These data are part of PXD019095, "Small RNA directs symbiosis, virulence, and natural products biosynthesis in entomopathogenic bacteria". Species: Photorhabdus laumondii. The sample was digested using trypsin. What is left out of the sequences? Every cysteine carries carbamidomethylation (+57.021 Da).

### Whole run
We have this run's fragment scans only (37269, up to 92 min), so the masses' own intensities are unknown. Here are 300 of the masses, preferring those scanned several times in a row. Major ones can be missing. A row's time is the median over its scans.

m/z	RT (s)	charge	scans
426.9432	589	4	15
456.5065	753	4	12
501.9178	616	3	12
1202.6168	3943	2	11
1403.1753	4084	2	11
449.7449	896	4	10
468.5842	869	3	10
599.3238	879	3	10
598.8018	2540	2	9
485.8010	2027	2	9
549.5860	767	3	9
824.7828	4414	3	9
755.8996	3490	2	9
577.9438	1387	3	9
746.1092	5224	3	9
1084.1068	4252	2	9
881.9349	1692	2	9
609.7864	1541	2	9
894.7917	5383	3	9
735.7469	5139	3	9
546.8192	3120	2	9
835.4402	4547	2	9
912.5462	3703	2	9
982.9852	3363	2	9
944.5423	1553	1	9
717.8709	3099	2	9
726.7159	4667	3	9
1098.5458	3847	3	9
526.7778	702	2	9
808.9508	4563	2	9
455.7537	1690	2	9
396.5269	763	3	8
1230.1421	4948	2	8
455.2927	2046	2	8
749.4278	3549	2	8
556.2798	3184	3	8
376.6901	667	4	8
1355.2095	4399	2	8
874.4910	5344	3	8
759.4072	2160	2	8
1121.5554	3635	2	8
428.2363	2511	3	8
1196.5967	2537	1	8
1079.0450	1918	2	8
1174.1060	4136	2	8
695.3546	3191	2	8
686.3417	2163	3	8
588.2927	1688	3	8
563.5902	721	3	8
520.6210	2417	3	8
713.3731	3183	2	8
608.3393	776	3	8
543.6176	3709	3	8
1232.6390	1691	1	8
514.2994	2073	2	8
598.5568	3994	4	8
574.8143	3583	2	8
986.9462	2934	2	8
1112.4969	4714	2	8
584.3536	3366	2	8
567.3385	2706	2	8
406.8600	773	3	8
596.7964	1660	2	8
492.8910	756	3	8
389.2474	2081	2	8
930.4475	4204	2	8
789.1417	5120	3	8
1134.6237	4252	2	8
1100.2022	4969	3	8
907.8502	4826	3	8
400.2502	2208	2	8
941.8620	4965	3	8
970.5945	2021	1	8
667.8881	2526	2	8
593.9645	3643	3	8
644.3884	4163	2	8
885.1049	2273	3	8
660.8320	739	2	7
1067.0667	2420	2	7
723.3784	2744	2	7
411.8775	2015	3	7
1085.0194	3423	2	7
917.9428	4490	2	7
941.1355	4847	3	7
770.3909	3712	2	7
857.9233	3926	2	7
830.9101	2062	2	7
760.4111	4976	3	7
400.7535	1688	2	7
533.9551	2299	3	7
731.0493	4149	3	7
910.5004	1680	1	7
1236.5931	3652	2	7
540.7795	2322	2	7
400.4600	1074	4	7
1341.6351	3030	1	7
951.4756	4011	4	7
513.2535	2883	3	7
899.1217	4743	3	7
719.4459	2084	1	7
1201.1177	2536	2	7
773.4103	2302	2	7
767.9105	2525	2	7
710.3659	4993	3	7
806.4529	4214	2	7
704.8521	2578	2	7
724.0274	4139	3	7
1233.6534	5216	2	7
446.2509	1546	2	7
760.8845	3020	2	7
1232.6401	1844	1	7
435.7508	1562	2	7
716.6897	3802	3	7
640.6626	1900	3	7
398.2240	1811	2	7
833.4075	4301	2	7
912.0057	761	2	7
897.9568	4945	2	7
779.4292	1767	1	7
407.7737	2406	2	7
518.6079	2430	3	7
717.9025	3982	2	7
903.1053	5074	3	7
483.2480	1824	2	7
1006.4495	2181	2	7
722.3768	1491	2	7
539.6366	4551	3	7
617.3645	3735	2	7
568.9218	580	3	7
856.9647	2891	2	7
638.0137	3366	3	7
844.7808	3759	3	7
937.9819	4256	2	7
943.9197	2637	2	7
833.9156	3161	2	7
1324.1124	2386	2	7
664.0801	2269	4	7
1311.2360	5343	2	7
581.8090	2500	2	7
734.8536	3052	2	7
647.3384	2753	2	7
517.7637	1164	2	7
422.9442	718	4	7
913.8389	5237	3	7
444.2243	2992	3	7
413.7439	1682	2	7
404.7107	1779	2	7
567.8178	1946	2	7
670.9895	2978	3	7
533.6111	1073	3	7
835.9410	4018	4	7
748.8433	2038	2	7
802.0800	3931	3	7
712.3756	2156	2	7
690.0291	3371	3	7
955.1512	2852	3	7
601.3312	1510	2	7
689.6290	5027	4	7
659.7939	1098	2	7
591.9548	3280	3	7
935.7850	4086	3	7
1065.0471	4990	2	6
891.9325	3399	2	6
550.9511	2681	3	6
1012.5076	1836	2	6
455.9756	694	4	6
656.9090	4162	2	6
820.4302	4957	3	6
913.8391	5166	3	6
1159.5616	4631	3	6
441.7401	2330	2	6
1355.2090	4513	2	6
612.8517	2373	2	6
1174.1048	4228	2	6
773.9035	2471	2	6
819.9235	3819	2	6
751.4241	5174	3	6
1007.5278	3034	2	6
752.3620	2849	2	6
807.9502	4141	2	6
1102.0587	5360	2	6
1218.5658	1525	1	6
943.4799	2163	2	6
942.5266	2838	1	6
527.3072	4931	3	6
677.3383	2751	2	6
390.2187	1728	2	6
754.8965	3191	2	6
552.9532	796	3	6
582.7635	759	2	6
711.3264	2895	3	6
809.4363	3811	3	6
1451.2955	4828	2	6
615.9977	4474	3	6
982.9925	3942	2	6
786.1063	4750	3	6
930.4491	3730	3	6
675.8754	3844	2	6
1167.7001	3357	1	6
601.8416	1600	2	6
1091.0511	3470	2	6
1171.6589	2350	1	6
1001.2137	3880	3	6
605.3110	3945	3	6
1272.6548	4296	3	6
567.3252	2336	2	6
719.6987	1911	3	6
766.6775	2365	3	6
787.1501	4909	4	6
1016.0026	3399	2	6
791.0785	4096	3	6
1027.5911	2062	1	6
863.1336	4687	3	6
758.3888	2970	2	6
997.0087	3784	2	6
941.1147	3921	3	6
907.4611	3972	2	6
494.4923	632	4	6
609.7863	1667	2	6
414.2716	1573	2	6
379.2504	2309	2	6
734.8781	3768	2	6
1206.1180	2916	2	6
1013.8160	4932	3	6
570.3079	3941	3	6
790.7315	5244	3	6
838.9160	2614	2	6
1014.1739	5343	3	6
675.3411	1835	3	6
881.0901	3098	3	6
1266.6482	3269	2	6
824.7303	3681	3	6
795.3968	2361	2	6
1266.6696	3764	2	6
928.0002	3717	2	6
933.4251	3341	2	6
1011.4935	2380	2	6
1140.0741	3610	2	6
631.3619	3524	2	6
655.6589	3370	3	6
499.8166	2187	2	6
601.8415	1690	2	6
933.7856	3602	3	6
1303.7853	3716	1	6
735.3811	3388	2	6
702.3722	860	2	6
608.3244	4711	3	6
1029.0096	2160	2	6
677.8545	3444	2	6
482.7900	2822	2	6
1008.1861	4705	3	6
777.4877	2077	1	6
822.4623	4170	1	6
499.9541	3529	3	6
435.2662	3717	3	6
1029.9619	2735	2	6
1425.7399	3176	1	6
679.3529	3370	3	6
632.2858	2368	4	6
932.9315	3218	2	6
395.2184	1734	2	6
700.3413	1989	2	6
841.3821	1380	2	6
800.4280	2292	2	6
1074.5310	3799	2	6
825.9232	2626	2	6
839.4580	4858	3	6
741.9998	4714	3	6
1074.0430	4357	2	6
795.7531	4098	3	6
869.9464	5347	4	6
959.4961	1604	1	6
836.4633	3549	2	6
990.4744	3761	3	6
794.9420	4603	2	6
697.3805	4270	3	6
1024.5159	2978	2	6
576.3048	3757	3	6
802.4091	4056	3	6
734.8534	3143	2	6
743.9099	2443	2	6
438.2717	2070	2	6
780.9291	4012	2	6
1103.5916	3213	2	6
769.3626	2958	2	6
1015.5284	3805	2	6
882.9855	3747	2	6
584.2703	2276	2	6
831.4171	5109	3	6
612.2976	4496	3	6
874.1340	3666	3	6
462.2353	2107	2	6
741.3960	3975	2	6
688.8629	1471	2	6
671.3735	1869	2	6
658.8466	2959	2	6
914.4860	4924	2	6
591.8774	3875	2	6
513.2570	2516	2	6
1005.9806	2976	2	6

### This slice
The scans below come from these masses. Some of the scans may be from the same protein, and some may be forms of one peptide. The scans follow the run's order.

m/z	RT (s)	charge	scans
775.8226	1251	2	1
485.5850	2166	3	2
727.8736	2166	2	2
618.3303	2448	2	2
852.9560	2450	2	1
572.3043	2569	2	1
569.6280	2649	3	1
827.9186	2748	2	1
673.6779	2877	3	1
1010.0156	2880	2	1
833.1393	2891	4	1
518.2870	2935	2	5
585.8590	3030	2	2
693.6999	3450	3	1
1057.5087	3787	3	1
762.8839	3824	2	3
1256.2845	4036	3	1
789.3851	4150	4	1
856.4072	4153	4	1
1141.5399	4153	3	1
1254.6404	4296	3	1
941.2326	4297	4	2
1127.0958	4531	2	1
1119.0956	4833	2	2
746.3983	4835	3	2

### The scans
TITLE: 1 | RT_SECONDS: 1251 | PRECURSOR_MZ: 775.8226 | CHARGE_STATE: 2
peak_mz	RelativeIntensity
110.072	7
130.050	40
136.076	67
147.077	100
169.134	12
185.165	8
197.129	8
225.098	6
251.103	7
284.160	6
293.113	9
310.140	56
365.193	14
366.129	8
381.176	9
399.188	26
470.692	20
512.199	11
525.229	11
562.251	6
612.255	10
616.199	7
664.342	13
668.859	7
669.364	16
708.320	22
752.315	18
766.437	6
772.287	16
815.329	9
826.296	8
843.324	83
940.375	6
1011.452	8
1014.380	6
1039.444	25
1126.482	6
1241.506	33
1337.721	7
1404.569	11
What it could be:
* NLHCSCAPVSDYQ (0.99)
Source protein: Glycine dehydrogenase (decarboxylating) (gcvP, Q7N199)
Fragment assignments:
147.077 y1
843.324 b7
136.076 imm Y
310.140 y2
130.050 y1-NH3
1241.506 b11
399.188 PVSD internal
1039.444 b9
708.320 y6
470.692 b8^2
772.287 b6
365.193 b3
169.134 PV-CO internal
1404.569 b12
525.229 b4
512.199 y4
612.255 b5
815.329 a7
293.113 y2-NH3
366.129 SDY internal
197.129 PV internal
826.296 b7-NH3
1011.452 a9
110.072 imm H
940.375 b8
562.251 PVSDY internal
284.160 PVS internal
1126.482 b10

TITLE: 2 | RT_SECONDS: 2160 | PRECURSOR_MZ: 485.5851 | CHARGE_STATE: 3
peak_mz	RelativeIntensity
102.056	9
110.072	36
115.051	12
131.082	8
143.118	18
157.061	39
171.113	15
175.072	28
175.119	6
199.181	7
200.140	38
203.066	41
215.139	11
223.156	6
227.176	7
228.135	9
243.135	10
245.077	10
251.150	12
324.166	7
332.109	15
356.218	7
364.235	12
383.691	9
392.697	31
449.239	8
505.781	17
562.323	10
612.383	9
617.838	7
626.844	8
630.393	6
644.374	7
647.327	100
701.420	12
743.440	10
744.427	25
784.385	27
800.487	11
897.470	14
What it could be:
* SDEILLHPNFNR (0.99)
Source protein: Glycine dehydrogenase (decarboxylating) (gcvP, Q7N199)
Fragment assignments:
647.327 y5
203.066 b2
110.072 imm H
392.697 y6^2
175.072 a2
784.385 y6
505.781 y8^2
332.109 b3
897.470 y7
364.235 LLH internal
251.150 LH internal
215.139 EI-CO internal
562.323 y9^2
243.135 EI internal
245.077 DE internal
102.056 imm E
626.844 y10^2
449.239 y7^2
324.166 y5^2
356.218 EIL internal
199.181 IL-CO internal
227.176 IL internal
617.838 y10-H2O^2
175.119 y1
223.156 LH-CO internal

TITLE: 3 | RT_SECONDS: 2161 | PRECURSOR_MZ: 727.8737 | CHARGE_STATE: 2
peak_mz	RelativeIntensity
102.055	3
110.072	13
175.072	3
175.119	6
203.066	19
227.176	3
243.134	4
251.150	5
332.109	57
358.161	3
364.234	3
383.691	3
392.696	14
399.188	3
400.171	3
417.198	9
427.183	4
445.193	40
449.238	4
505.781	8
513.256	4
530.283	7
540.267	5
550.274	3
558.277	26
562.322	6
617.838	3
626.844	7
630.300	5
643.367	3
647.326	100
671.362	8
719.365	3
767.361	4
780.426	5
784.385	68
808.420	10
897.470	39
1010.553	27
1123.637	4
The same neutral mass as scan 2, in a different charge state and at about the same time. The peaks in common include that scan's y5, y6, y6^2, y7, y7^2, y8^2, y9^2 and y10^2.
What it could be:
* SDEILLHPNFNR (0.99)
Source protein: Glycine dehydrogenase (decarboxylating) (gcvP, Q7N199)
Fragment assignments:
647.326 y5
784.385 y6
332.109 b3
445.193 b4
897.470 y7
1010.553 y8
558.277 b5
203.066 b2
392.696 y6^2
110.072 imm H
808.420 b7
417.198 a4
505.781 y8^2
671.362 b6
530.283 a5
626.844 y10^2
175.119 y1
562.322 y9^2
780.426 a7
630.300 y5-NH3
540.267 b5-H2O
251.150 LH internal
427.183 b4-H2O
767.361 y6-NH3
243.134 EI internal
449.238 y7^2
1123.637 y9
364.234 LLH internal
358.161 DEI internal
550.274 y4
227.176 IL internal
102.055 imm E
719.365 precursor-NH3^2
643.367 a6
175.072 a2
617.838 y10-H2O^2

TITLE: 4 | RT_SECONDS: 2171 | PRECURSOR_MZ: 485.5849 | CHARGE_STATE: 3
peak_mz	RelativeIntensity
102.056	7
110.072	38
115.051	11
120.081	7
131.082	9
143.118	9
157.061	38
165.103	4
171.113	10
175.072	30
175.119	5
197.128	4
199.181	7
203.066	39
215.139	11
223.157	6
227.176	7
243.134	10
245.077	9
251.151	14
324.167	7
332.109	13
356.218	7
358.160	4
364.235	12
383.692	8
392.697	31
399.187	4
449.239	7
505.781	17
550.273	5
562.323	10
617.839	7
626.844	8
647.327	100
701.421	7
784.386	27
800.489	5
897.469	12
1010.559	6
Same neutral mass as scan 3, in a different charge state and at about the same time. The peaks in common include that scan's y6, y6^2, y7, y7^2, y8, y8^2, y9^2 and y10^2.
What it could be:
* SDEILLHPNFNR (0.99)
Source protein: Glycine dehydrogenase (decarboxylating) (gcvP, Q7N199)
Fragment assignments:
647.327 y5
203.066 b2
110.072 imm H
392.697 y6^2
175.072 a2
784.386 y6
505.781 y8^2
251.151 LH internal
332.109 b3
897.469 y7
364.235 LLH internal
215.139 EI-CO internal
243.134 EI internal
562.323 y9^2
245.077 DE internal
626.844 y10^2
199.181 IL-CO internal
324.167 y5^2
120.081 imm F
102.056 imm E
227.176 IL internal
617.839 y10-H2O^2
356.218 EIL internal
449.239 y7^2
223.157 LH-CO internal
1010.559 y8
175.119 y1
550.273 y4
358.160 DEI internal

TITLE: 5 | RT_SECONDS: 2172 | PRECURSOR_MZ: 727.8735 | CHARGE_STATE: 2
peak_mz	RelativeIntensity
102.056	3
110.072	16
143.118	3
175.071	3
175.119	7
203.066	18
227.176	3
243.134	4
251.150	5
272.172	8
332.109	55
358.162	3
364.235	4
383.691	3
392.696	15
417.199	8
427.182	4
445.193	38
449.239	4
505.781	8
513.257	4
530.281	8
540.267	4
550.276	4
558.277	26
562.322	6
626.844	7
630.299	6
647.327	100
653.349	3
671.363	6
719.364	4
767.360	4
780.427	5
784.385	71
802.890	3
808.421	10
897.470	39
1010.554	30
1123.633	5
The same precursor as scan 3 and at about the same time. The peaks in common include that scan's y6^2, y7, y7^2, y8, y8^2, y9, y9^2 and y10^2.
What it could be:
* SDEILLHPNFNR (0.99)
Source protein: Glycine dehydrogenase (decarboxylating) (gcvP, Q7N199)
Fragment assignments:
647.327 y5
784.385 y6
332.109 b3
897.470 y7
445.193 b4
1010.554 y8
558.277 b5
203.066 b2
110.072 imm H
392.696 y6^2
808.421 b7
417.199 a4
505.781 y8^2
530.281 a5
626.844 y10^2
175.119 y1
562.322 y9^2
671.363 b6
630.299 y5-NH3
251.150 LH internal
1123.633 y9
780.427 a7
540.267 b5-H2O
364.235 LLH internal
719.364 precursor-NH3^2
449.239 y7^2
427.182 b4-H2O
550.276 y4
243.134 EI internal
767.360 y6-NH3
358.162 DEI internal
175.071 a2
102.056 imm E
227.176 IL internal
653.349 b6-H2O

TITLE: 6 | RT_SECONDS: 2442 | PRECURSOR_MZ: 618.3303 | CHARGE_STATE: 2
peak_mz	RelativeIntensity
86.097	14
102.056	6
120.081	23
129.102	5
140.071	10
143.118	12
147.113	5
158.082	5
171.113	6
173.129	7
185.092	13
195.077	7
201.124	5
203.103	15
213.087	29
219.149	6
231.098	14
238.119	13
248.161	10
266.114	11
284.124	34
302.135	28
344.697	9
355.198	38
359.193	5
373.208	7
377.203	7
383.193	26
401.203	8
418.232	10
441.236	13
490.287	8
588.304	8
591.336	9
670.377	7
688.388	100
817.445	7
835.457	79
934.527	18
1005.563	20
What it could be:
* ETAVFPTLETK (0.99)
Source protein: Glycine dehydrogenase (decarboxylating) (gcvP, Q7N199)
Fragment assignments:
688.388 y6
835.457 y7
284.124 b3-H2O
213.087 b2-H2O
302.135 b3
383.193 b4-H2O
120.081 imm F
1005.563 y9
934.527 y8
203.103 a2
231.098 b2
86.097 imm L/I
441.236 PTLE internal
143.118 AV-CO internal
418.232 y7^2
248.161 y2
344.697 y6^2
591.336 y5
401.203 b4
490.287 y4
373.208 a4
670.377 y6-H2O
377.203 y3
817.445 y7-H2O
171.113 AV internal
102.056 a1
147.113 y1
359.193 y3-H2O
129.102 y1-H2O

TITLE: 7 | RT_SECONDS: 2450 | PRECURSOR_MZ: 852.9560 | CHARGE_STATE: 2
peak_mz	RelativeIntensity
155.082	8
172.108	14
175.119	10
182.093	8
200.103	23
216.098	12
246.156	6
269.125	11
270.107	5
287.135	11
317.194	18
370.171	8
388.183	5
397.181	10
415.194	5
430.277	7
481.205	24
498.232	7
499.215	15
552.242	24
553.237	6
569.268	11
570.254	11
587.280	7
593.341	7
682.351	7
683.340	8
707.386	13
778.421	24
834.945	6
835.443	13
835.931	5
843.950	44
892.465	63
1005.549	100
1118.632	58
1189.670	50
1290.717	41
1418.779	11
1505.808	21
What it could be:
* QASQTAILNANYIAAR (0.99)
Source protein: Glycine dehydrogenase (decarboxylating) (gcvP, Q7N199)
Fragment assignments:
1005.549 y9
892.465 y8
1118.632 y10
1189.670 y11
843.950 precursor-H2O^2
1290.717 y12
778.421 y7
200.103 b2
1505.808 y14
317.194 y3
499.215 b5-NH3
172.108 a2
707.386 y6
216.098 SQ internal
569.268 b6-H2O
287.135 b3
1418.779 y13
269.125 b3-H2O
570.254 b6-NH3
397.181 b4-H2O
175.119 y1
182.093 b2-H2O
683.340 b7-NH3
587.280 b6
682.351 b7-H2O
430.277 y4
498.232 b5-H2O
593.341 y5
246.156 y2
415.194 b4
270.107 b3-NH3
388.183 ASQT internal

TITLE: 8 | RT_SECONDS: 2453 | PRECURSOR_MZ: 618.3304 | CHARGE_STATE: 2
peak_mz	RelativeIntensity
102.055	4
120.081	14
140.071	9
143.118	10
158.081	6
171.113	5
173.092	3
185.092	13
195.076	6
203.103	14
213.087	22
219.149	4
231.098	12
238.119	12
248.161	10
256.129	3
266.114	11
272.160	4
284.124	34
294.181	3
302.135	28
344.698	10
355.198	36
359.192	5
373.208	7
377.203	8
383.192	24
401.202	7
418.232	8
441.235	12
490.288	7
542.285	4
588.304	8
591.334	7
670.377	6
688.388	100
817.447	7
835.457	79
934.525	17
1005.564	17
The same precursor as scan 6 and at about the same time. Shared peaks include that scan's y4, y5, y6, y6^2, y7, y7^2, y8 and y9.
What it could be:
* ETAVFPTLETK (0.99)
Source protein: Glycine dehydrogenase (decarboxylating) (gcvP, Q7N199)
Fragment assignments:
688.388 y6
835.457 y7
284.124 b3-H2O
302.135 b3
383.192 b4-H2O
213.087 b2-H2O
934.525 y8
1005.564 y9
203.103 a2
120.081 imm F
441.235 PTLE internal
231.098 b2
248.161 y2
344.698 y6^2
143.118 AV-CO internal
377.203 y3
418.232 y7^2
817.447 y7-H2O
401.202 b4
490.288 y4
373.208 a4
591.334 y5
670.377 y6-H2O
359.192 y3-H2O
171.113 AV internal
542.285 PTLET internal
102.055 a1
272.160 TAV internal
173.092 TA internal

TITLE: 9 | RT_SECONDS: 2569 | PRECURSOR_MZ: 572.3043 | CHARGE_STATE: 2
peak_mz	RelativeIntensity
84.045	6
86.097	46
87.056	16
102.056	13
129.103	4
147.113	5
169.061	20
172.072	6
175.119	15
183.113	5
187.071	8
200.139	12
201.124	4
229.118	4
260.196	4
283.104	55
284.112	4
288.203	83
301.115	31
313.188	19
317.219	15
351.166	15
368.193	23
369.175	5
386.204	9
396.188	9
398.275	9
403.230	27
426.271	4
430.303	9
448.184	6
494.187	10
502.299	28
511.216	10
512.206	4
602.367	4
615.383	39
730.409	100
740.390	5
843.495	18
What it could be:
* EGNIDLVDLR (0.99)
Source protein: Glycine dehydrogenase (decarboxylating) (gcvP, Q7N199)
Fragment assignments:
730.409 y6
288.203 y2
283.104 b3-H2O
86.097 imm L/I
615.383 y5
301.115 b3
502.299 y4
403.230 y3
169.061 b2-H2O
843.495 y7
87.056 imm N
175.119 y1
102.056 a1
511.216 b5-H2O
396.188 b4-H2O
386.204 y3-NH3
187.071 b2
84.045 imm E-H2O
172.072 GN internal
201.124 ID-CO internal
229.118 ID internal
284.112 b3-H2O iso1

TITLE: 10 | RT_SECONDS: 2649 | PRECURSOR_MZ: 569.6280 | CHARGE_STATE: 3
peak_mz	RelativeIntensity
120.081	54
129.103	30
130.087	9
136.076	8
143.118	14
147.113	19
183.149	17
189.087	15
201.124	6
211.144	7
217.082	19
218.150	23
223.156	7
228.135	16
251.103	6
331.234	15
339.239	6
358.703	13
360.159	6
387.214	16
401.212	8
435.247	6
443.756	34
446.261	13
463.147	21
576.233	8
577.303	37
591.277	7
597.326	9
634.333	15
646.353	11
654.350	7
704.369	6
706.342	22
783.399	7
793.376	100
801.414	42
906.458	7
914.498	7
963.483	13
What it could be:
* PLKEEFGISEMDIAK (0.99)
Source protein: Glycine dehydrogenase (decarboxylating) (gcvP, Q7N199)
Fragment assignments:
793.376 y7
120.081 imm F
801.414 b7
577.303 y5
129.103 y1-H2O
218.150 y2
706.342 y6
463.147 SEMD internal
217.082 SE internal
147.113 y1
183.149 a2
331.234 y3
189.087 SE-CO internal
446.261 y4
963.483 y9
130.087 y1-NH3
597.326 b5
401.212 b7^2
211.144 b2
906.458 y8
783.399 b7-H2O
914.498 b8
360.159 MDI internal
339.239 b3
201.124 y2-NH3

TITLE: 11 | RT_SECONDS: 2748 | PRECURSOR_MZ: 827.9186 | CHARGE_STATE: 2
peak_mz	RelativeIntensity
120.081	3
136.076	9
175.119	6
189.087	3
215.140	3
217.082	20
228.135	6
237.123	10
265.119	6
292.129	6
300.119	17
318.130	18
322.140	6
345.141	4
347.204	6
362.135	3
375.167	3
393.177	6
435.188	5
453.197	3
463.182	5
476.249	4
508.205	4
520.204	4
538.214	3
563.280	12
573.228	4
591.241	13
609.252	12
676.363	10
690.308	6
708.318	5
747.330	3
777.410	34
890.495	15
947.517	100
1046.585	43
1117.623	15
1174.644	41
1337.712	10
What it could be:
* TDTYGAVGITLSEATR (0.99)
Source protein: Glycine dehydrogenase (decarboxylating) (gcvP, Q7N199)
Fragment assignments:
947.517 y9
1046.585 y10
1174.644 y12
777.410 y7
217.082 b2
318.130 b3
300.119 b3-H2O
890.495 y8
1117.623 y11
591.241 b6-H2O
563.280 y5
609.252 b6
1337.712 y13
676.363 y6
237.123 TY-CO internal
136.076 imm Y
393.177 TYGA internal
175.119 y1
347.204 y3
228.135 GAV internal
292.129 YGA internal
322.140 TYG internal
265.119 TY internal
690.308 b7-H2O
708.318 b7
463.182 b4-H2O
520.204 b5-H2O
476.249 y4
189.087 a2
538.214 b5
215.140 IT internal
747.330 b8-H2O

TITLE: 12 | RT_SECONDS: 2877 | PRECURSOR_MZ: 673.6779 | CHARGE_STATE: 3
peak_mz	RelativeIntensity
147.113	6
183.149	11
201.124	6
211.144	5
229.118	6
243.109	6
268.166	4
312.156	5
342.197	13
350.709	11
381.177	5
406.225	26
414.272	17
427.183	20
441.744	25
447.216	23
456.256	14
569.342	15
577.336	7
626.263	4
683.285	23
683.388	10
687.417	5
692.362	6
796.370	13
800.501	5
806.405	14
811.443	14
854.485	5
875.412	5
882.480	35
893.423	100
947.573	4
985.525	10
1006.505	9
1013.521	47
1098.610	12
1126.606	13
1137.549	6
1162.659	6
What it could be:
* RDLALNQAMIPLGSCTMK (0.99)
Source protein: Glycine dehydrogenase (decarboxylating) (gcvP, Q7N199)
Fragment assignments:
893.423 y8
1013.521 b9
882.480 b8
406.225 b7^2
441.744 b8^2
683.285 y6
447.216 y8^2
569.342 b5
811.443 b7
456.256 b4
1126.606 b10
342.197 b6^2
796.370 y7
1098.610 a10
183.149 IP-CO internal
985.525 a9
683.388 b6
1006.505 y9
229.118 DL internal
147.113 y1
201.124 DL-CO internal
1137.549 y10
875.412 y8-H2O
211.144 IP internal
854.485 a8
626.263 y5
268.166 PLG internal
Apparently also in the isolation window: GQGGTFLVQIATR [z=2] - b3 243.109, y6 687.417, y7 800.501, y8 947.573, y11 1162.659

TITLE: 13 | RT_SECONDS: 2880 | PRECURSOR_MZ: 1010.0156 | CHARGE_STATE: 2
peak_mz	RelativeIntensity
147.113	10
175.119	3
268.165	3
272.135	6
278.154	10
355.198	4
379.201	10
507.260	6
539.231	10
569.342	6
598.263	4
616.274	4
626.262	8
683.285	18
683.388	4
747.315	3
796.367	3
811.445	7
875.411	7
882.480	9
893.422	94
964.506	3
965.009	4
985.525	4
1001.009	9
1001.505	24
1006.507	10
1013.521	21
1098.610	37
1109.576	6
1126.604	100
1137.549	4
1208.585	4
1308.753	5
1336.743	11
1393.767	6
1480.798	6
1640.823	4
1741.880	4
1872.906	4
The same neutral mass as scan 12, in a different charge state and at about the same time. The peaks in common include scan 12's b10, y1, y5, y6, y7, y8, y9 and y10.
What it could be:
* RDLALNQAMIPLGSCTMK (0.99)
Source protein: Glycine dehydrogenase (decarboxylating) (gcvP, Q7N199)
Fragment assignments:
1126.604 b10
893.422 y8
1098.610 a10
1001.505 precursor-NH3^2
1013.521 b9
683.285 y6
1336.743 b12
278.154 y2
1006.507 y9
147.113 y1
379.201 y3
539.231 y4
882.480 b8
1001.009 precursor-H2O^2
626.262 y5
811.445 b7
875.411 y8-H2O
507.260 b9^2
1393.767 b13
272.135 b2
1480.798 b14
1109.576 b10-NH3
569.342 b5
1308.753 a12
1208.585 y11
683.388 b6
985.525 a9
355.198 PLGS internal
1640.823 b15
1137.549 y10
616.274 PLGSCT internal
1872.906 b17
1741.880 b16
796.367 y7
268.165 PLG internal

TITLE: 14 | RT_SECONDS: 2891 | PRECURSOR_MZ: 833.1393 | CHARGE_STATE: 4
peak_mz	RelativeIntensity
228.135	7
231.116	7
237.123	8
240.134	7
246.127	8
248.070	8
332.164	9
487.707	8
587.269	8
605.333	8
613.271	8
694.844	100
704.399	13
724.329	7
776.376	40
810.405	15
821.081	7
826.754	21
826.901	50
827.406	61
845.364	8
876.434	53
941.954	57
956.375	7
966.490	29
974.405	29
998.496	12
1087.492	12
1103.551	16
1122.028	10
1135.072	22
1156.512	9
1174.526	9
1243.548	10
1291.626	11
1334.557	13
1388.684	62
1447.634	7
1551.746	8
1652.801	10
What it could be:
* EKAEESGNELSCIMVTYPSTHGVYEETIR (0.99)
Source protein: Glycine dehydrogenase (decarboxylating) (gcvP, Q7N199)
Fragment assignments:
694.844 y12^2
1388.684 y12
827.406 y14^2 iso1
941.954 y16^2
876.434 y15^2
826.901 y14^2
776.376 y13^2
966.490 y8
974.405 b9
1103.551 y9
810.405 y6
1334.557 b12
998.496 y17^2
1087.492 b10
1291.626 y11
1122.028 y19^2
1652.801 y14
332.164 MVT internal
1174.526 b11
1156.512 b11-H2O
487.707 b9^2
248.070 SC internal
587.269 b5
1551.746 y13
845.364 b8
1447.634 b13
231.116 MV internal
724.329 b13^2
240.134 b2-H2O

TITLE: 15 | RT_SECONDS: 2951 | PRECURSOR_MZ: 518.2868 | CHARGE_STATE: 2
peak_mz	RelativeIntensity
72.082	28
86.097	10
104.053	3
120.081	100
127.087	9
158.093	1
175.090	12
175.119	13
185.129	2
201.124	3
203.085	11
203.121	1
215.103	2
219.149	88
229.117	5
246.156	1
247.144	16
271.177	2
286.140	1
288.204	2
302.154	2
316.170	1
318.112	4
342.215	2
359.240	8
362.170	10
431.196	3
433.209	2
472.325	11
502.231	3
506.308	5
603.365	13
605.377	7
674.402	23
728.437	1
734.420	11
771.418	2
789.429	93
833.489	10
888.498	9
What it could be:
* FVDAMLAIR (0.99)
Source protein: Glycine dehydrogenase (decarboxylating) (gcvP, Q7N199)
Fragment assignments:
120.081 imm F
789.429 y7
219.149 a2
72.082 imm V
674.402 y6
247.144 b2
175.119 y1
603.365 y5
472.325 y4
362.170 b3
86.097 imm L/I
888.498 y8
359.240 y3
318.112 DAM internal
104.053 imm M
342.215 y3-NH3
288.204 y2
433.209 b4
271.177 y2-NH3
215.103 VD internal
185.129 LA internal
771.418 y7-H2O
158.093 y1-NH3
286.140 VDA internal
316.170 AML internal
Apparently also in the isolation window: AMVEVFLAR [z=2] - b2 203.085, y2 246.156, b3 302.154, b4 431.196, y4 506.308, y5 605.377, y6 734.420, y7 833.489

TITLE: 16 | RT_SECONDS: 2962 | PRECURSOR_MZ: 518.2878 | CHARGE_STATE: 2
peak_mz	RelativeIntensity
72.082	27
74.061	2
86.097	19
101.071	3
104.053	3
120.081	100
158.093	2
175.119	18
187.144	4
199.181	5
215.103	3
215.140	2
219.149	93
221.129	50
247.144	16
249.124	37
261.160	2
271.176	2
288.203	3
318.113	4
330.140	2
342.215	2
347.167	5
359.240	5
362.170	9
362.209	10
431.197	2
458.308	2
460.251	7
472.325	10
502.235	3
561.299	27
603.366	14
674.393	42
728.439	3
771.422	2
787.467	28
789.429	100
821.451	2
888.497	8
The same precursor as scan 15 and at about the same time. Shared peaks include that scan's b3, y1, y2, y3, y4, y5, y7 and y8.
What it could be:
* FVDAMLAIR (0.99)
Source protein: Glycine dehydrogenase (decarboxylating) (gcvP, Q7N199)
Fragment assignments:
120.081 imm F
789.429 y7
219.149 a2
72.082 imm V
86.097 imm L/I
175.119 y1
247.144 b2
603.366 y5
472.325 y4
362.170 b3
888.497 y8
359.240 y3
318.113 DAM internal
104.053 imm M
215.103 VD internal
288.203 y2
271.176 y2-NH3
771.422 y7-H2O
158.093 y1-NH3
431.197 DAML internal
342.215 y3-NH3

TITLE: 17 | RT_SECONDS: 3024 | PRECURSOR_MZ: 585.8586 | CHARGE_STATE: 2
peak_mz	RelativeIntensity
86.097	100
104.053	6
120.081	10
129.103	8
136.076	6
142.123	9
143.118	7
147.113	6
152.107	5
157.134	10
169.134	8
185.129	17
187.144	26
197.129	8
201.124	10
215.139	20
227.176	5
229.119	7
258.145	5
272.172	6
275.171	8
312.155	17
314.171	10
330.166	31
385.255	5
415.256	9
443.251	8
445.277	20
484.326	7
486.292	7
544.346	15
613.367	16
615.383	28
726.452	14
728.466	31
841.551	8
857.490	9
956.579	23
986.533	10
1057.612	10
What it could be:
* LTDILAVGLQK (0.99)
Source protein: Glycine dehydrogenase (decarboxylating) (gcvP, Q7N199)
Fragment assignments:
86.097 imm L/I
330.166 b3
728.466 y7
615.383 y6
187.144 a2
956.579 y9
445.277 y4
215.139 b2
185.129 LA internal
312.155 b3-H2O
544.346 y5
157.134 LA-CO internal
201.124 DI-CO internal
415.256 a4
197.129 b2-H2O
275.171 y2
841.551 y8
129.103 y1-H2O
443.251 b4
229.119 DI internal
147.113 y1
258.145 y2-NH3
227.176 IL internal

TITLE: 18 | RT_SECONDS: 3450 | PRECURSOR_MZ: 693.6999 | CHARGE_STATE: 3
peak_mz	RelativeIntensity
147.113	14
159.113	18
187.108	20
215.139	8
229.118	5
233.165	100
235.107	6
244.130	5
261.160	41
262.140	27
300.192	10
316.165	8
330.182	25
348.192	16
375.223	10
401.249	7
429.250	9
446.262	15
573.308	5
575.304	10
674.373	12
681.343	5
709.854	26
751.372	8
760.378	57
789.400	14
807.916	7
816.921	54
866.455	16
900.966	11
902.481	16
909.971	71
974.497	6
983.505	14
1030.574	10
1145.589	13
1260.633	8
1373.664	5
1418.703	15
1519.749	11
What it could be:
* LFSVLTGTDDKLDVEALDK (0.99)
Source protein: Glycine dehydrogenase (decarboxylating) (gcvP, Q7N199)
Fragment assignments:
233.165 a2
909.971 y17^2
760.378 y14^2
816.921 y15^2
261.160 b2
262.140 y2
709.854 y13^2
330.182 b3-H2O
187.108 SV internal
159.113 SV-CO internal
348.192 b3
866.455 y16^2
902.481 y8
446.262 y4
1418.703 y13
789.400 y7
147.113 y1
983.505 y18^2
674.373 y6
1519.749 y14
900.966 b17-NH3^2
300.192 SVL internal
375.223 y3
575.304 y5
1030.574 y9
429.250 b4-H2O
1260.633 y11
751.372 y14-H2O^2
215.139 LT internal
807.916 y15-H2O^2
974.497 y18-H2O^2
235.107 FS internal
244.130 y2-H2O
229.118 LD internal
573.308 y10^2
681.343 y12^2

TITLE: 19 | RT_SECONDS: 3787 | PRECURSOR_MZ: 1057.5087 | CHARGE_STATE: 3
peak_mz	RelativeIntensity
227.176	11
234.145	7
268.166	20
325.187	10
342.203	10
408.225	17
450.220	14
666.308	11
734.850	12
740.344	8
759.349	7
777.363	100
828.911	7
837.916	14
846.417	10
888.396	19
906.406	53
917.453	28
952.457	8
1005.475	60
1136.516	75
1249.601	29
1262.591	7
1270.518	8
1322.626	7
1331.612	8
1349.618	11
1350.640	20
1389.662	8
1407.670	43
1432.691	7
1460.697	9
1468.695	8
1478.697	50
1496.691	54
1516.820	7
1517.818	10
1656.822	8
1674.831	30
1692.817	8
What it could be:
* LIDYGFHAPTM(+15.99)SFPVAGTLMVEPTESESK (0.99)
Source protein: Glycine dehydrogenase (decarboxylating) (gcvP, Q7N199)
Fragment assignments:
777.363 y7
1136.516 y10
1005.475 y9
1496.691 b13
906.406 y8
1478.697 y14
1407.670 y13
1674.831 y16
1249.601 y11
917.453 b8
268.166 PVA internal
1350.640 y12
888.396 y8-H2O
450.220 y4
837.916 y16^2
666.308 b12-H2O^2
1349.618 b12
227.176 b2
342.203 b3
846.417 b7
325.187 PVAG internal
1460.697 y14-H2O
1656.822 y16-H2O
1468.695 a13
952.457 b18-H2O^2
1331.612 b12-H2O
1692.817 b15
1389.662 y13-H2O
759.349 y7-H2O
828.911 y16-H2O^2
1432.691 b13-CH4SO
234.145 y2
1262.591 b11

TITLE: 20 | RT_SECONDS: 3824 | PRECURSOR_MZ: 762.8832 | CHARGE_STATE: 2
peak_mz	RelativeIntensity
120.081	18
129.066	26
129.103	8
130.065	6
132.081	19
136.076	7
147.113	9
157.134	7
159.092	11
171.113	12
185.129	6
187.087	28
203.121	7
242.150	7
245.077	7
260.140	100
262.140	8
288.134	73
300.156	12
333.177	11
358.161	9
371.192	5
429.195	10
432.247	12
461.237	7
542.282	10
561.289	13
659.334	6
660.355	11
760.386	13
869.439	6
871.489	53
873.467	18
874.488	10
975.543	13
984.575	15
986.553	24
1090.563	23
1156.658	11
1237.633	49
What it could be:
* TWFDTLTVEVADK (0.99)
Source protein: Glycine dehydrogenase (decarboxylating) (gcvP, Q7N199)
Fragment assignments:
260.140 a2
288.134 b2
1237.633 y11
1090.563 y10
120.081 imm F
975.543 y9
561.289 y5
432.247 y4
171.113 VA internal
333.177 y3
660.355 y6
159.092 imm W
874.488 y8
147.113 y1
129.103 y1-H2O
262.140 y2
Apparently also in the isolation window: LADELLPLLQGSEK [z=2] - b2 185.129, b3 300.156, b4 429.195, b5 542.282, y8 871.489, y9 984.575

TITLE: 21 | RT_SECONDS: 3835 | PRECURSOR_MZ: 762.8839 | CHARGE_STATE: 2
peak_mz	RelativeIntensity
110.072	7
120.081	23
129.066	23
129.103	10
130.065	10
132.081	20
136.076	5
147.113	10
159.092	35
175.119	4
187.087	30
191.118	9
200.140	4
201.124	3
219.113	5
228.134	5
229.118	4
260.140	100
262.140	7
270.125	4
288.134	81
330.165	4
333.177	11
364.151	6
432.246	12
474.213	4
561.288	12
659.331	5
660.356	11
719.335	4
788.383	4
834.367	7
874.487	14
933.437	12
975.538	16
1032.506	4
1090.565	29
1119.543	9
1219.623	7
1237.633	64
The same precursor as scan 20 and at about the same time. Recurring here: that scan's y3, y4, y5, y6, y8, y9, y10 and y11.
What it could be:
* TWFDTLTVEVADK (0.99)
Source protein: Glycine dehydrogenase (decarboxylating) (gcvP, Q7N199)
Fragment assignments:
260.140 a2
288.134 b2
1237.633 y11
159.092 imm W
1090.565 y10
120.081 imm F
975.538 y9
874.487 y8
561.288 y5
432.246 y4
333.177 y3
660.356 y6
147.113 y1
129.103 y1-H2O
262.140 y2
1219.623 y11-H2O
364.151 FDT internal
270.125 b2-H2O
229.118 VE internal
330.165 DTL internal
201.124 TV internal

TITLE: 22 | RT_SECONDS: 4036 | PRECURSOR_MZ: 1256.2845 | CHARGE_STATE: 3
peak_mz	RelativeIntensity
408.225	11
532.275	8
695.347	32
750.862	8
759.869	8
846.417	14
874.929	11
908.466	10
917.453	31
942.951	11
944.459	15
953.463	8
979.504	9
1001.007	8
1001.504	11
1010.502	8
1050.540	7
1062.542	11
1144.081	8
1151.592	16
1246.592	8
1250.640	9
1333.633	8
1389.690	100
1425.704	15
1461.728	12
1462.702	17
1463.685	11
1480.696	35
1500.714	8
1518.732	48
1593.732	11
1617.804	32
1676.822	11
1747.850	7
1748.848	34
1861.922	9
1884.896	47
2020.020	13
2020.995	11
What it could be:
* LIDYGFHAPTMSFPVAGTLMVEPTESESKVEIDR (0.90)
Source protein: Glycine dehydrogenase (decarboxylating) (gcvP, Q7N199)
Fragment assignments:
1389.690 y12
1518.732 y13
1480.696 b13
1748.848 y15
695.347 y12^2
1617.804 y14
917.453 b8
1462.702 b13-H2O
1425.704 y26^2
944.459 b18-H2O^2
846.417 b7
2020.020 y18
1001.504 y18-H2O^2
2020.995 y18 iso1
874.929 y15^2
1463.685 b13-H2O iso1
1062.542 y9
1676.822 b15
1861.922 y16
1333.633 b12
1010.502 y18^2
1001.007 b19-H2O^2
750.862 y13-H2O^2
953.463 b18^2
759.869 y13^2
1500.714 y13-H2O
532.275 y4
1144.081 y21^2
1246.592 b11
1747.850 b16

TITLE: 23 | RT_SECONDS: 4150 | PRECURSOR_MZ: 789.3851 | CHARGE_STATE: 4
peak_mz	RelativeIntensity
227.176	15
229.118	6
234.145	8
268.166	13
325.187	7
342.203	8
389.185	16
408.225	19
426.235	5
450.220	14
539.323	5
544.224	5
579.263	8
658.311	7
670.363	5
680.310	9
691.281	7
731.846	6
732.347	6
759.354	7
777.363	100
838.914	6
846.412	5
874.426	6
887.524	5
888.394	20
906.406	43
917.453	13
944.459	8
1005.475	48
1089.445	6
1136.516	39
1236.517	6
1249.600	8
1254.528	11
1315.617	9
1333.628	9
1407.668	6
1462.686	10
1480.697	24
Relative to scan 19, this peptide measures about 15.99 Da lighter. The peaks in common include that scan's y2, y4, y7, y8, y9, y10, y11 and y13. Shifted by that mass: scan 19's b12 to 1333.628, b13 to 1480.697.
What it could be:
* LIDYGFHAPTMSFPVAGTLMVEPTESESK (0.99)
Source protein: Glycine dehydrogenase (decarboxylating) (gcvP, Q7N199)
Fragment assignments:
777.363 y7
1005.475 y9
906.406 y8
1136.516 y10
1480.697 b13
888.394 y8-H2O
389.185 y7^2
227.176 b2
450.220 y4
917.453 b8
268.166 PVA internal
1462.686 b13-H2O
680.310 y6
1315.617 b12-H2O
1333.628 b12
1249.600 y11
342.203 b3
234.145 y2
579.263 y5
944.459 b18-H2O^2
658.311 b12-H2O^2
325.187 PVAG internal
759.354 y7-H2O
732.347 b13-H2O^2 iso1
874.426 b16^2
229.118 ID internal
1407.668 y13
838.914 b15^2
731.846 b13-H2O^2
846.412 b7
544.224 PTESE internal
426.235 PVAGT internal
539.323 PVAGTL internal

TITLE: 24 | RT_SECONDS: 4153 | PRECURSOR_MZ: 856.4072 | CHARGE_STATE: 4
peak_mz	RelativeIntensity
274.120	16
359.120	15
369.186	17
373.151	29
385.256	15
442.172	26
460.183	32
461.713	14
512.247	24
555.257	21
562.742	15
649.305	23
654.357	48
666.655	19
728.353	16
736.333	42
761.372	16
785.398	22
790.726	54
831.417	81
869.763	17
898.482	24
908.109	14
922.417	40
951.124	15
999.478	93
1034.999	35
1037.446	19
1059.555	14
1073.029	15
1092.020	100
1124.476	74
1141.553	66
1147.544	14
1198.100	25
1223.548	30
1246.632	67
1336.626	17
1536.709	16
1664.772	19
What it could be:
* GEWSLEDNPLVNAPHVQAELVSDWSHSYSR (0.99)
Source protein: Glycine dehydrogenase (decarboxylating) (gcvP, Q7N199)
Fragment assignments:
1092.020 y19^2
999.478 y17^2
831.417 y22^3
1124.476 y9
1246.632 y22^2
1141.553 precursor^3
736.333 y6
922.417 y7
1034.999 y18^2
460.183 b4
1223.548 y10
373.151 b3
442.172 b4-H2O
1198.100 y21^2
512.247 y4
649.305 y5
555.257 b5-H2O
1664.772 y14
1037.446 y8
666.655 y17^3
1336.626 y11
1536.709 y13
728.353 y19^3
274.120 WS internal
761.372 y20^3
359.120 EDN internal
562.742 y9^2
461.713 y7^2

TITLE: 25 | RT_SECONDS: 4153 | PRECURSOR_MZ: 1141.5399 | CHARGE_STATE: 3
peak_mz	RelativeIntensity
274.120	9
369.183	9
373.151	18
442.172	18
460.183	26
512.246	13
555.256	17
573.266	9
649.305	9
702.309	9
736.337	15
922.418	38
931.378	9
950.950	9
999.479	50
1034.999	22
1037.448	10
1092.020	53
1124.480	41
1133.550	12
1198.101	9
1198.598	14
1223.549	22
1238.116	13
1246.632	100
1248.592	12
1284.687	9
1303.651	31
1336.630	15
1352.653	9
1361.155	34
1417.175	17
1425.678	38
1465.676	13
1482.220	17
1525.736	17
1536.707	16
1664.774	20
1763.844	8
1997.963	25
The same neutral mass as scan 24, in a different charge state and at about the same time. The peaks in common include scan 24's y11, y13, y14, y17^2, y18^2, y19^2, y21^2 and y22^2.
What it could be:
* GEWSLEDNPLVNAPHVQAELVSDWSHSYSR (0.99)
Source protein: Glycine dehydrogenase (decarboxylating) (gcvP, Q7N199)
Fragment assignments:
1246.632 y22^2
1092.020 y19^2
999.479 y17^2
1124.480 y9
1425.678 b13
922.418 y7
1361.155 y24^2
1303.651 y23^2
460.183 b4
1997.963 y17
1034.999 y18^2
1223.549 y10
1664.774 y14
373.151 b3
442.172 b4-H2O
1417.175 y25-NH3^2
1525.736 y27^2
555.256 b5-H2O
1482.220 y26^2
1536.707 y13
1336.630 y11
736.337 y6
1198.598 y21^2 iso1
1238.116 y22-NH3^2
1465.676 y12
512.246 y4
1037.448 y8
274.120 WS internal
649.305 y5
1352.653 y24-NH3^2
573.266 b5
950.950 y16^2
702.309 b6
931.378 b8
1198.101 y21^2
1763.844 y15

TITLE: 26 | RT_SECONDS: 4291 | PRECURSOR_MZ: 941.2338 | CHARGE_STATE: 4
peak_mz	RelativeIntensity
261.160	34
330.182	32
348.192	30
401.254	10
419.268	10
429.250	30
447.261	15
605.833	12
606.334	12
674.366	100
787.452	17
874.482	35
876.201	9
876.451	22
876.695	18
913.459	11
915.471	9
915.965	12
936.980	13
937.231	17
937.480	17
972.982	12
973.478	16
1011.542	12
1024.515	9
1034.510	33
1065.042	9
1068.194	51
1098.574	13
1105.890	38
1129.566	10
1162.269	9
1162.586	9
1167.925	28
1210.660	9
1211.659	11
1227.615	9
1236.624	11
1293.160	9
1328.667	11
What it could be:
* LFSVLTGTDDKLDVEALDKELMTESHSIPASMLR (0.99)
Source protein: Glycine dehydrogenase (decarboxylating) (gcvP, Q7N199)
Fragment assignments:
674.366 y6
1068.194 y29^3
1105.890 y30^3
874.482 y8
261.160 b2
1034.510 y28^3
330.182 b3-H2O
348.192 b3
429.250 b4-H2O
1167.925 y32^3
876.451 y32^4 iso1
876.695 y32^4 iso2
937.480 precursor-NH3^4 iso2
787.452 y7
937.231 precursor-NH3^4 iso1
973.478 y17^2 iso1
447.261 b4
1098.574 y10
936.980 precursor-NH3^4
972.982 y17^2
1011.542 y9
915.965 y16^2 iso1
1328.667 y12
1129.566 y20^2
419.268 a4
915.471 y16^2
1065.042 y19^2
876.201 y32^4
1293.160 y23^2
1227.615 y11

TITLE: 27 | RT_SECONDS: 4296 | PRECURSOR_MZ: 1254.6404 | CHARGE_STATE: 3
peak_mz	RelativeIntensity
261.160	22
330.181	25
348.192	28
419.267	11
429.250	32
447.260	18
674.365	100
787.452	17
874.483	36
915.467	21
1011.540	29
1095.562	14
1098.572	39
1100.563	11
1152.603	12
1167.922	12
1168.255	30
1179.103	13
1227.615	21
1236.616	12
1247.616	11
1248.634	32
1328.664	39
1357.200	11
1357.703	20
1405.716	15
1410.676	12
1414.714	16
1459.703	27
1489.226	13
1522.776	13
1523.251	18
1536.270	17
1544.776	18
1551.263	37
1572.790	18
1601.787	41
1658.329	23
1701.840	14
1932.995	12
The same neutral mass as scan 26, in a different charge state and at about the same time. Shared peaks include scan 26's y7, y8, y9, y10, y11, y12, y16^2 and y32^3.
What it could be:
* LFSVLTGTDDKLDVEALDKELMTESHSIPASMLR (0.99)
Source protein: Glycine dehydrogenase (decarboxylating) (gcvP, Q7N199)
Fragment assignments:
674.365 y6
1601.787 y29^2
1328.664 y12
1098.572 y10
1551.263 y28^2
874.483 y8
429.250 b4-H2O
1248.634 precursor-H2O^3
1168.255 y32^3 iso1
1011.540 y9
348.192 b3
1459.703 y13
330.181 b3-H2O
1658.329 y30^2
261.160 b2
1227.615 y11
915.467 y16^2
1357.703 y24^2 iso1
447.260 b4
1544.776 b28^2
1572.790 y14
1536.270 b28-NH3^2
787.452 y7
1414.714 y25^2
1405.716 b13
1701.840 y15
1095.562 b20^2
1179.103 y21^2
1236.616 y22^2
1932.995 b18
1167.922 y32^3
1357.200 y24^2
419.267 a4

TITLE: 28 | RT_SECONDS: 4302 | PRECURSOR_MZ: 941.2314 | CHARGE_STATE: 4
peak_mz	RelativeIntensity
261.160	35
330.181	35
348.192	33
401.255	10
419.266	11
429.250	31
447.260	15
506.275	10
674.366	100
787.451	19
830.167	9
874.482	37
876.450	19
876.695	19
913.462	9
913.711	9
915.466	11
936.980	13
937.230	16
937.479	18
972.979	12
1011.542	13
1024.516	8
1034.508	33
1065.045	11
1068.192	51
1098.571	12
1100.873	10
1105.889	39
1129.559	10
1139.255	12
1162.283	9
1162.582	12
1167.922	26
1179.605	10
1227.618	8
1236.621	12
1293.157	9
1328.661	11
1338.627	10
The same neutral mass as scan 27, at another charge and at about the same time. Shared peaks include scan 27's y8, y9, y10, y11, y12, y16^2, y22^2 and y32^3.
What it could be:
* LFSVLTGTDDKLDVEALDKELMTESHSIPASMLR (0.99)
Source protein: Glycine dehydrogenase (decarboxylating) (gcvP, Q7N199)
Fragment assignments:
674.366 y6
1068.192 y29^3
1105.889 y30^3
874.482 y8
330.181 b3-H2O
261.160 b2
1034.508 y28^3
348.192 b3
429.250 b4-H2O
1167.922 y32^3
787.451 y7
937.479 precursor-NH3^4 iso2
937.230 precursor-NH3^4 iso1
447.260 b4
936.980 precursor-NH3^4
1011.542 y9
1098.571 y10
972.979 y17^2
1236.621 y22^2
1328.661 y12
419.266 a4
915.466 y16^2
1065.045 y19^2
1129.559 y20^2
506.275 y4
1293.157 y23^2
1227.618 y11

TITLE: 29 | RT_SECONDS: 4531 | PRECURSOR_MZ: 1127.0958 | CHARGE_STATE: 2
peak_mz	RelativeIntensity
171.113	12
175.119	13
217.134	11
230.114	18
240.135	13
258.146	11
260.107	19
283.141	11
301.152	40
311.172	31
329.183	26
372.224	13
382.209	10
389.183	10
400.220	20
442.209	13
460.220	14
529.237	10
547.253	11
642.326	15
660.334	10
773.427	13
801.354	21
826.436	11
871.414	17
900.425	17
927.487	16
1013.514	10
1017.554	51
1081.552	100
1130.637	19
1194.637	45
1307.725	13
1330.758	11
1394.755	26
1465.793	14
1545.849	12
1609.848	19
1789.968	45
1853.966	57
What it could be:
* AVSAAPFGSASILPISWM(+15.99)YIR (0.99)
Source protein: Glycine dehydrogenase (decarboxylating) (gcvP, Q7N199)
Fragment assignments:
1081.552 y8
1853.966 y16
1017.554 y8-CH4SO
1194.637 y9
1789.968 y16-CH4SO
311.172 b4-H2O
329.183 b4
1394.755 y11
400.220 b5
1130.637 y9-CH4SO
1609.848 y14
230.114 SAA internal
871.414 y6
927.487 y16^2
1465.793 y12
460.220 PFGSA internal
1307.725 y10
372.224 a5
240.135 b3-H2O
175.119 y1
171.113 b2
1545.849 y14-CH4SO
258.146 b3
1330.758 y11-CH4SO
547.253 PFGSAS internal
389.183 PFGS internal
382.209 b5-H2O

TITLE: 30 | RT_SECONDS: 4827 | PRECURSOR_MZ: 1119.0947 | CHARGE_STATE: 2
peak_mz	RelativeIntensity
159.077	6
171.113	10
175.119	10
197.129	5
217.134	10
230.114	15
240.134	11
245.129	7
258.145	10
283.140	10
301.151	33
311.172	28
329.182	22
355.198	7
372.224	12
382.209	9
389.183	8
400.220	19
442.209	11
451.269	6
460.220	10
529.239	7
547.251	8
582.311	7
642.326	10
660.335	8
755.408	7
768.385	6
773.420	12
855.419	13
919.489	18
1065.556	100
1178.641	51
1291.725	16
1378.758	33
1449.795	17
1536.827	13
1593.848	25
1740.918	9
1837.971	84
Relative to scan 29, this peptide measures about 16.00 Da lighter. The peaks in common include that scan's b2, b3, b4, b5 and y1. Moved by the same mass: that scan's y6 to 855.419, y8 to 1065.556, y9 to 1178.641, y10 to 1291.725, y11 to 1378.758.
What it could be:
* AVSAAPFGSASILPISWMYIR (0.99)
Source protein: Glycine dehydrogenase (decarboxylating) (gcvP, Q7N199)
Fragment assignments:
1065.556 y8
1837.971 y16
1178.641 y9
1378.758 y11
311.172 b4-H2O
1593.848 y14
329.182 b4
400.220 b5
919.489 y16^2
1449.795 y12
1291.725 y10
230.114 SAA internal
1536.827 y13
855.419 y6
372.224 a5
240.134 b3-H2O
460.220 PFGSA internal
175.119 y1
217.134 PF-CO internal
258.145 b3
171.113 b2
1740.918 y15
382.209 b5-H2O
389.183 PFGS internal
547.251 PFGSAS internal
582.311 y4
245.129 PF internal
159.077 SA internal
451.269 y3
768.385 y5

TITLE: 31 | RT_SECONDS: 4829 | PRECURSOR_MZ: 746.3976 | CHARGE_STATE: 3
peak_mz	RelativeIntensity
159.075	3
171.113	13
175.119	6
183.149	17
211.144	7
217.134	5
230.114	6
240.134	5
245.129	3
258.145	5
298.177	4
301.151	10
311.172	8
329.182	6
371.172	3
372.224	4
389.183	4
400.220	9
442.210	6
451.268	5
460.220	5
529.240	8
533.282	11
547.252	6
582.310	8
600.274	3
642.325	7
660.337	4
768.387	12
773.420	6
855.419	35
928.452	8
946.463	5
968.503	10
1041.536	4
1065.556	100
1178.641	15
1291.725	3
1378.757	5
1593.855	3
The same neutral mass as scan 30, in a different charge state and at about the same time. Recurring here: that scan's y4, y5, y6, y8, y9, y10, y11 and y14.
What it could be:
* AVSAAPFGSASILPISWMYIR (0.99)
Source protein: Glycine dehydrogenase (decarboxylating) (gcvP, Q7N199)
Fragment assignments:
1065.556 y8
855.419 y6
183.149 LP-CO internal
1178.641 y9
171.113 b2
768.387 y5
533.282 y8^2
968.503 y7
400.220 b5
928.452 b11-H2O
582.310 y4
311.172 b4-H2O
211.144 LP internal
230.114 SAA internal
329.182 b4
547.252 PFGSAS internal
175.119 y1
1378.757 y11
240.134 b3-H2O
460.220 PFGSA internal
258.145 b3
946.463 b11
217.134 PF-CO internal
451.268 y3
372.224 a5
389.183 PFGS internal
1041.536 b12-H2O
298.177 PIS internal
159.075 SA internal
245.129 PF internal
1593.855 y14
1291.725 y10

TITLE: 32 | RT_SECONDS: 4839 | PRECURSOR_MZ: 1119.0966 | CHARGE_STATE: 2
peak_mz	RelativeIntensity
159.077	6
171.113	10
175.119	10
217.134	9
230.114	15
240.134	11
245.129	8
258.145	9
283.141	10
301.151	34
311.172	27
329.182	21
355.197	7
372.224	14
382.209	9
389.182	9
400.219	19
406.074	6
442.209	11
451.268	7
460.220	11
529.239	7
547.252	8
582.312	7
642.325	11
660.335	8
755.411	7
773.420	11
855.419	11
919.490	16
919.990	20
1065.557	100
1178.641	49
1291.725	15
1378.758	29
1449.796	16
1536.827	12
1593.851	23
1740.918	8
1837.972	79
Same precursor as scan 30 and at about the same time. The peaks in common include scan 30's y10, y11, y12, y13, y14, y15, y16 and y16^2.
What it could be:
* AVSAAPFGSASILPISWMYIR (0.99)
Source protein: Glycine dehydrogenase (decarboxylating) (gcvP, Q7N199)
Fragment assignments:
1065.557 y8
1837.972 y16
1178.641 y9
1378.758 y11
311.172 b4-H2O
1593.851 y14
329.182 b4
919.990 y16^2 iso1
400.219 b5
1449.796 y12
919.490 y16^2
230.114 SAA internal
1291.725 y10
372.224 a5
1536.827 y13
240.134 b3-H2O
460.220 PFGSA internal
855.419 y6
175.119 y1
171.113 b2
217.134 PF-CO internal
258.145 b3
389.182 PFGS internal
382.209 b5-H2O
1740.918 y15
547.252 PFGSAS internal
245.129 PF internal
582.312 y4
451.268 y3
159.077 SA internal

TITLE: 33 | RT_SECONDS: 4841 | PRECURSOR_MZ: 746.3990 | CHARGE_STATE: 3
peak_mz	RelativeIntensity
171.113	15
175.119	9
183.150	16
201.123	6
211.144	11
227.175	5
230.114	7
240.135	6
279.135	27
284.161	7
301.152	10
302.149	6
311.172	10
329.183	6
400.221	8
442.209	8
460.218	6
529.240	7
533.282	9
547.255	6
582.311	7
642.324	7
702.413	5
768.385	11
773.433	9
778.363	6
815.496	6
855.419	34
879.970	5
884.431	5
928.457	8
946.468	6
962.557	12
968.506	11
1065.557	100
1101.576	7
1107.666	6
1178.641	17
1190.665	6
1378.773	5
Same neutral mass as scan 30, in a different charge state and at about the same time. Shared peaks include that scan's b4, b5, y1, y4, y5, y6, y8 and y9.
What it could be:
* AVSAAPFGSASILPISWMYIR (0.99)
Source protein: Glycine dehydrogenase (decarboxylating) (gcvP, Q7N199)
Fragment assignments:
1065.557 y8
855.419 y6
1178.641 y9
183.150 LP-CO internal
171.113 b2
211.144 LP internal
968.506 y7
768.385 y5
311.172 b4-H2O
533.282 y8^2
175.119 y1
400.221 b5
928.457 b11-H2O
230.114 SAA internal
582.311 y4
329.183 b4
547.255 PFGSAS internal
201.123 SI internal
240.135 b3-H2O
946.468 b11
460.218 PFGSA internal
778.363 PISWMY internal
302.149 PFG internal
227.175 IL internal

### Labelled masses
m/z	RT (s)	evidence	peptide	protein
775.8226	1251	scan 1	NLHCSCAPVSDYQ	gcvP
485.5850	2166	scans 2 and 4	SDEILLHPNFNR	gcvP
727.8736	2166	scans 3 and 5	SDEILLHPNFNR	gcvP
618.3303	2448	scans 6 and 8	ETAVFPTLETK	gcvP
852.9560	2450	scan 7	QASQTAILNANYIAAR	gcvP
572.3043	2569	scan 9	EGNIDLVDLR	gcvP
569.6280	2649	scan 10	PLKEEFGISEMDIAK	gcvP
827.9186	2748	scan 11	TDTYGAVGITLSEATR	gcvP
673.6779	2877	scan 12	RDLALNQAMIPLGSCTMK	gcvP
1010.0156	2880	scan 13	RDLALNQAMIPLGSCTMK	gcvP
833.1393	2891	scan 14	EKAEESGNELSCIMVTYPSTHGVYEETIR	gcvP
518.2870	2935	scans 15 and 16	FVDAMLAIR	gcvP
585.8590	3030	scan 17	LTDILAVGLQK	gcvP
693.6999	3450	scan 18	LFSVLTGTDDKLDVEALDK	gcvP
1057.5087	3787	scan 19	LIDYGFHAPTM(+15.99)SFPVAGTLMVEPTESESK	gcvP
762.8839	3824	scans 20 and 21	TWFDTLTVEVADK	gcvP
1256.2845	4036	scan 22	LIDYGFHAPTMSFPVAGTLMVEPTESESKVEIDR	gcvP
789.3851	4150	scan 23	LIDYGFHAPTMSFPVAGTLMVEPTESESK	gcvP
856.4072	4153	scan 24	GEWSLEDNPLVNAPHVQAELVSDWSHSYSR	gcvP
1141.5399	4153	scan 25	GEWSLEDNPLVNAPHVQAELVSDWSHSYSR	gcvP
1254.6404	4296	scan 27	LFSVLTGTDDKLDVEALDKELMTESHSIPASMLR	gcvP
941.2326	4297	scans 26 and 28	LFSVLTGTDDKLDVEALDKELMTESHSIPASMLR	gcvP
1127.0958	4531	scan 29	AVSAAPFGSASILPISWM(+15.99)YIR	gcvP
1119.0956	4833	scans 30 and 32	AVSAAPFGSASILPISWMYIR	gcvP
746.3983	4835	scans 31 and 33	AVSAAPFGSASILPISWMYIR	gcvP

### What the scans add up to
- Scans 1, 2, 3, 4, 5, 6, 7, 8, 9, 10, 11, 12, 13, 14, 15, 16, 17, 18, 19, 20, 21, 22, 23, 24, 25, 26, 27, 28, 29, 30, 31, 32 and 33: 18 peptides of Glycine dehydrogenase (decarboxylating) (gcvP, Q7N199). These scans cover residues 367-377, 386-398, 414-429, 436-481, 498-515, 627-665, 750-770, 779-794, 820-834, 836-878, 887-927 and 946-958 of its 958 residues.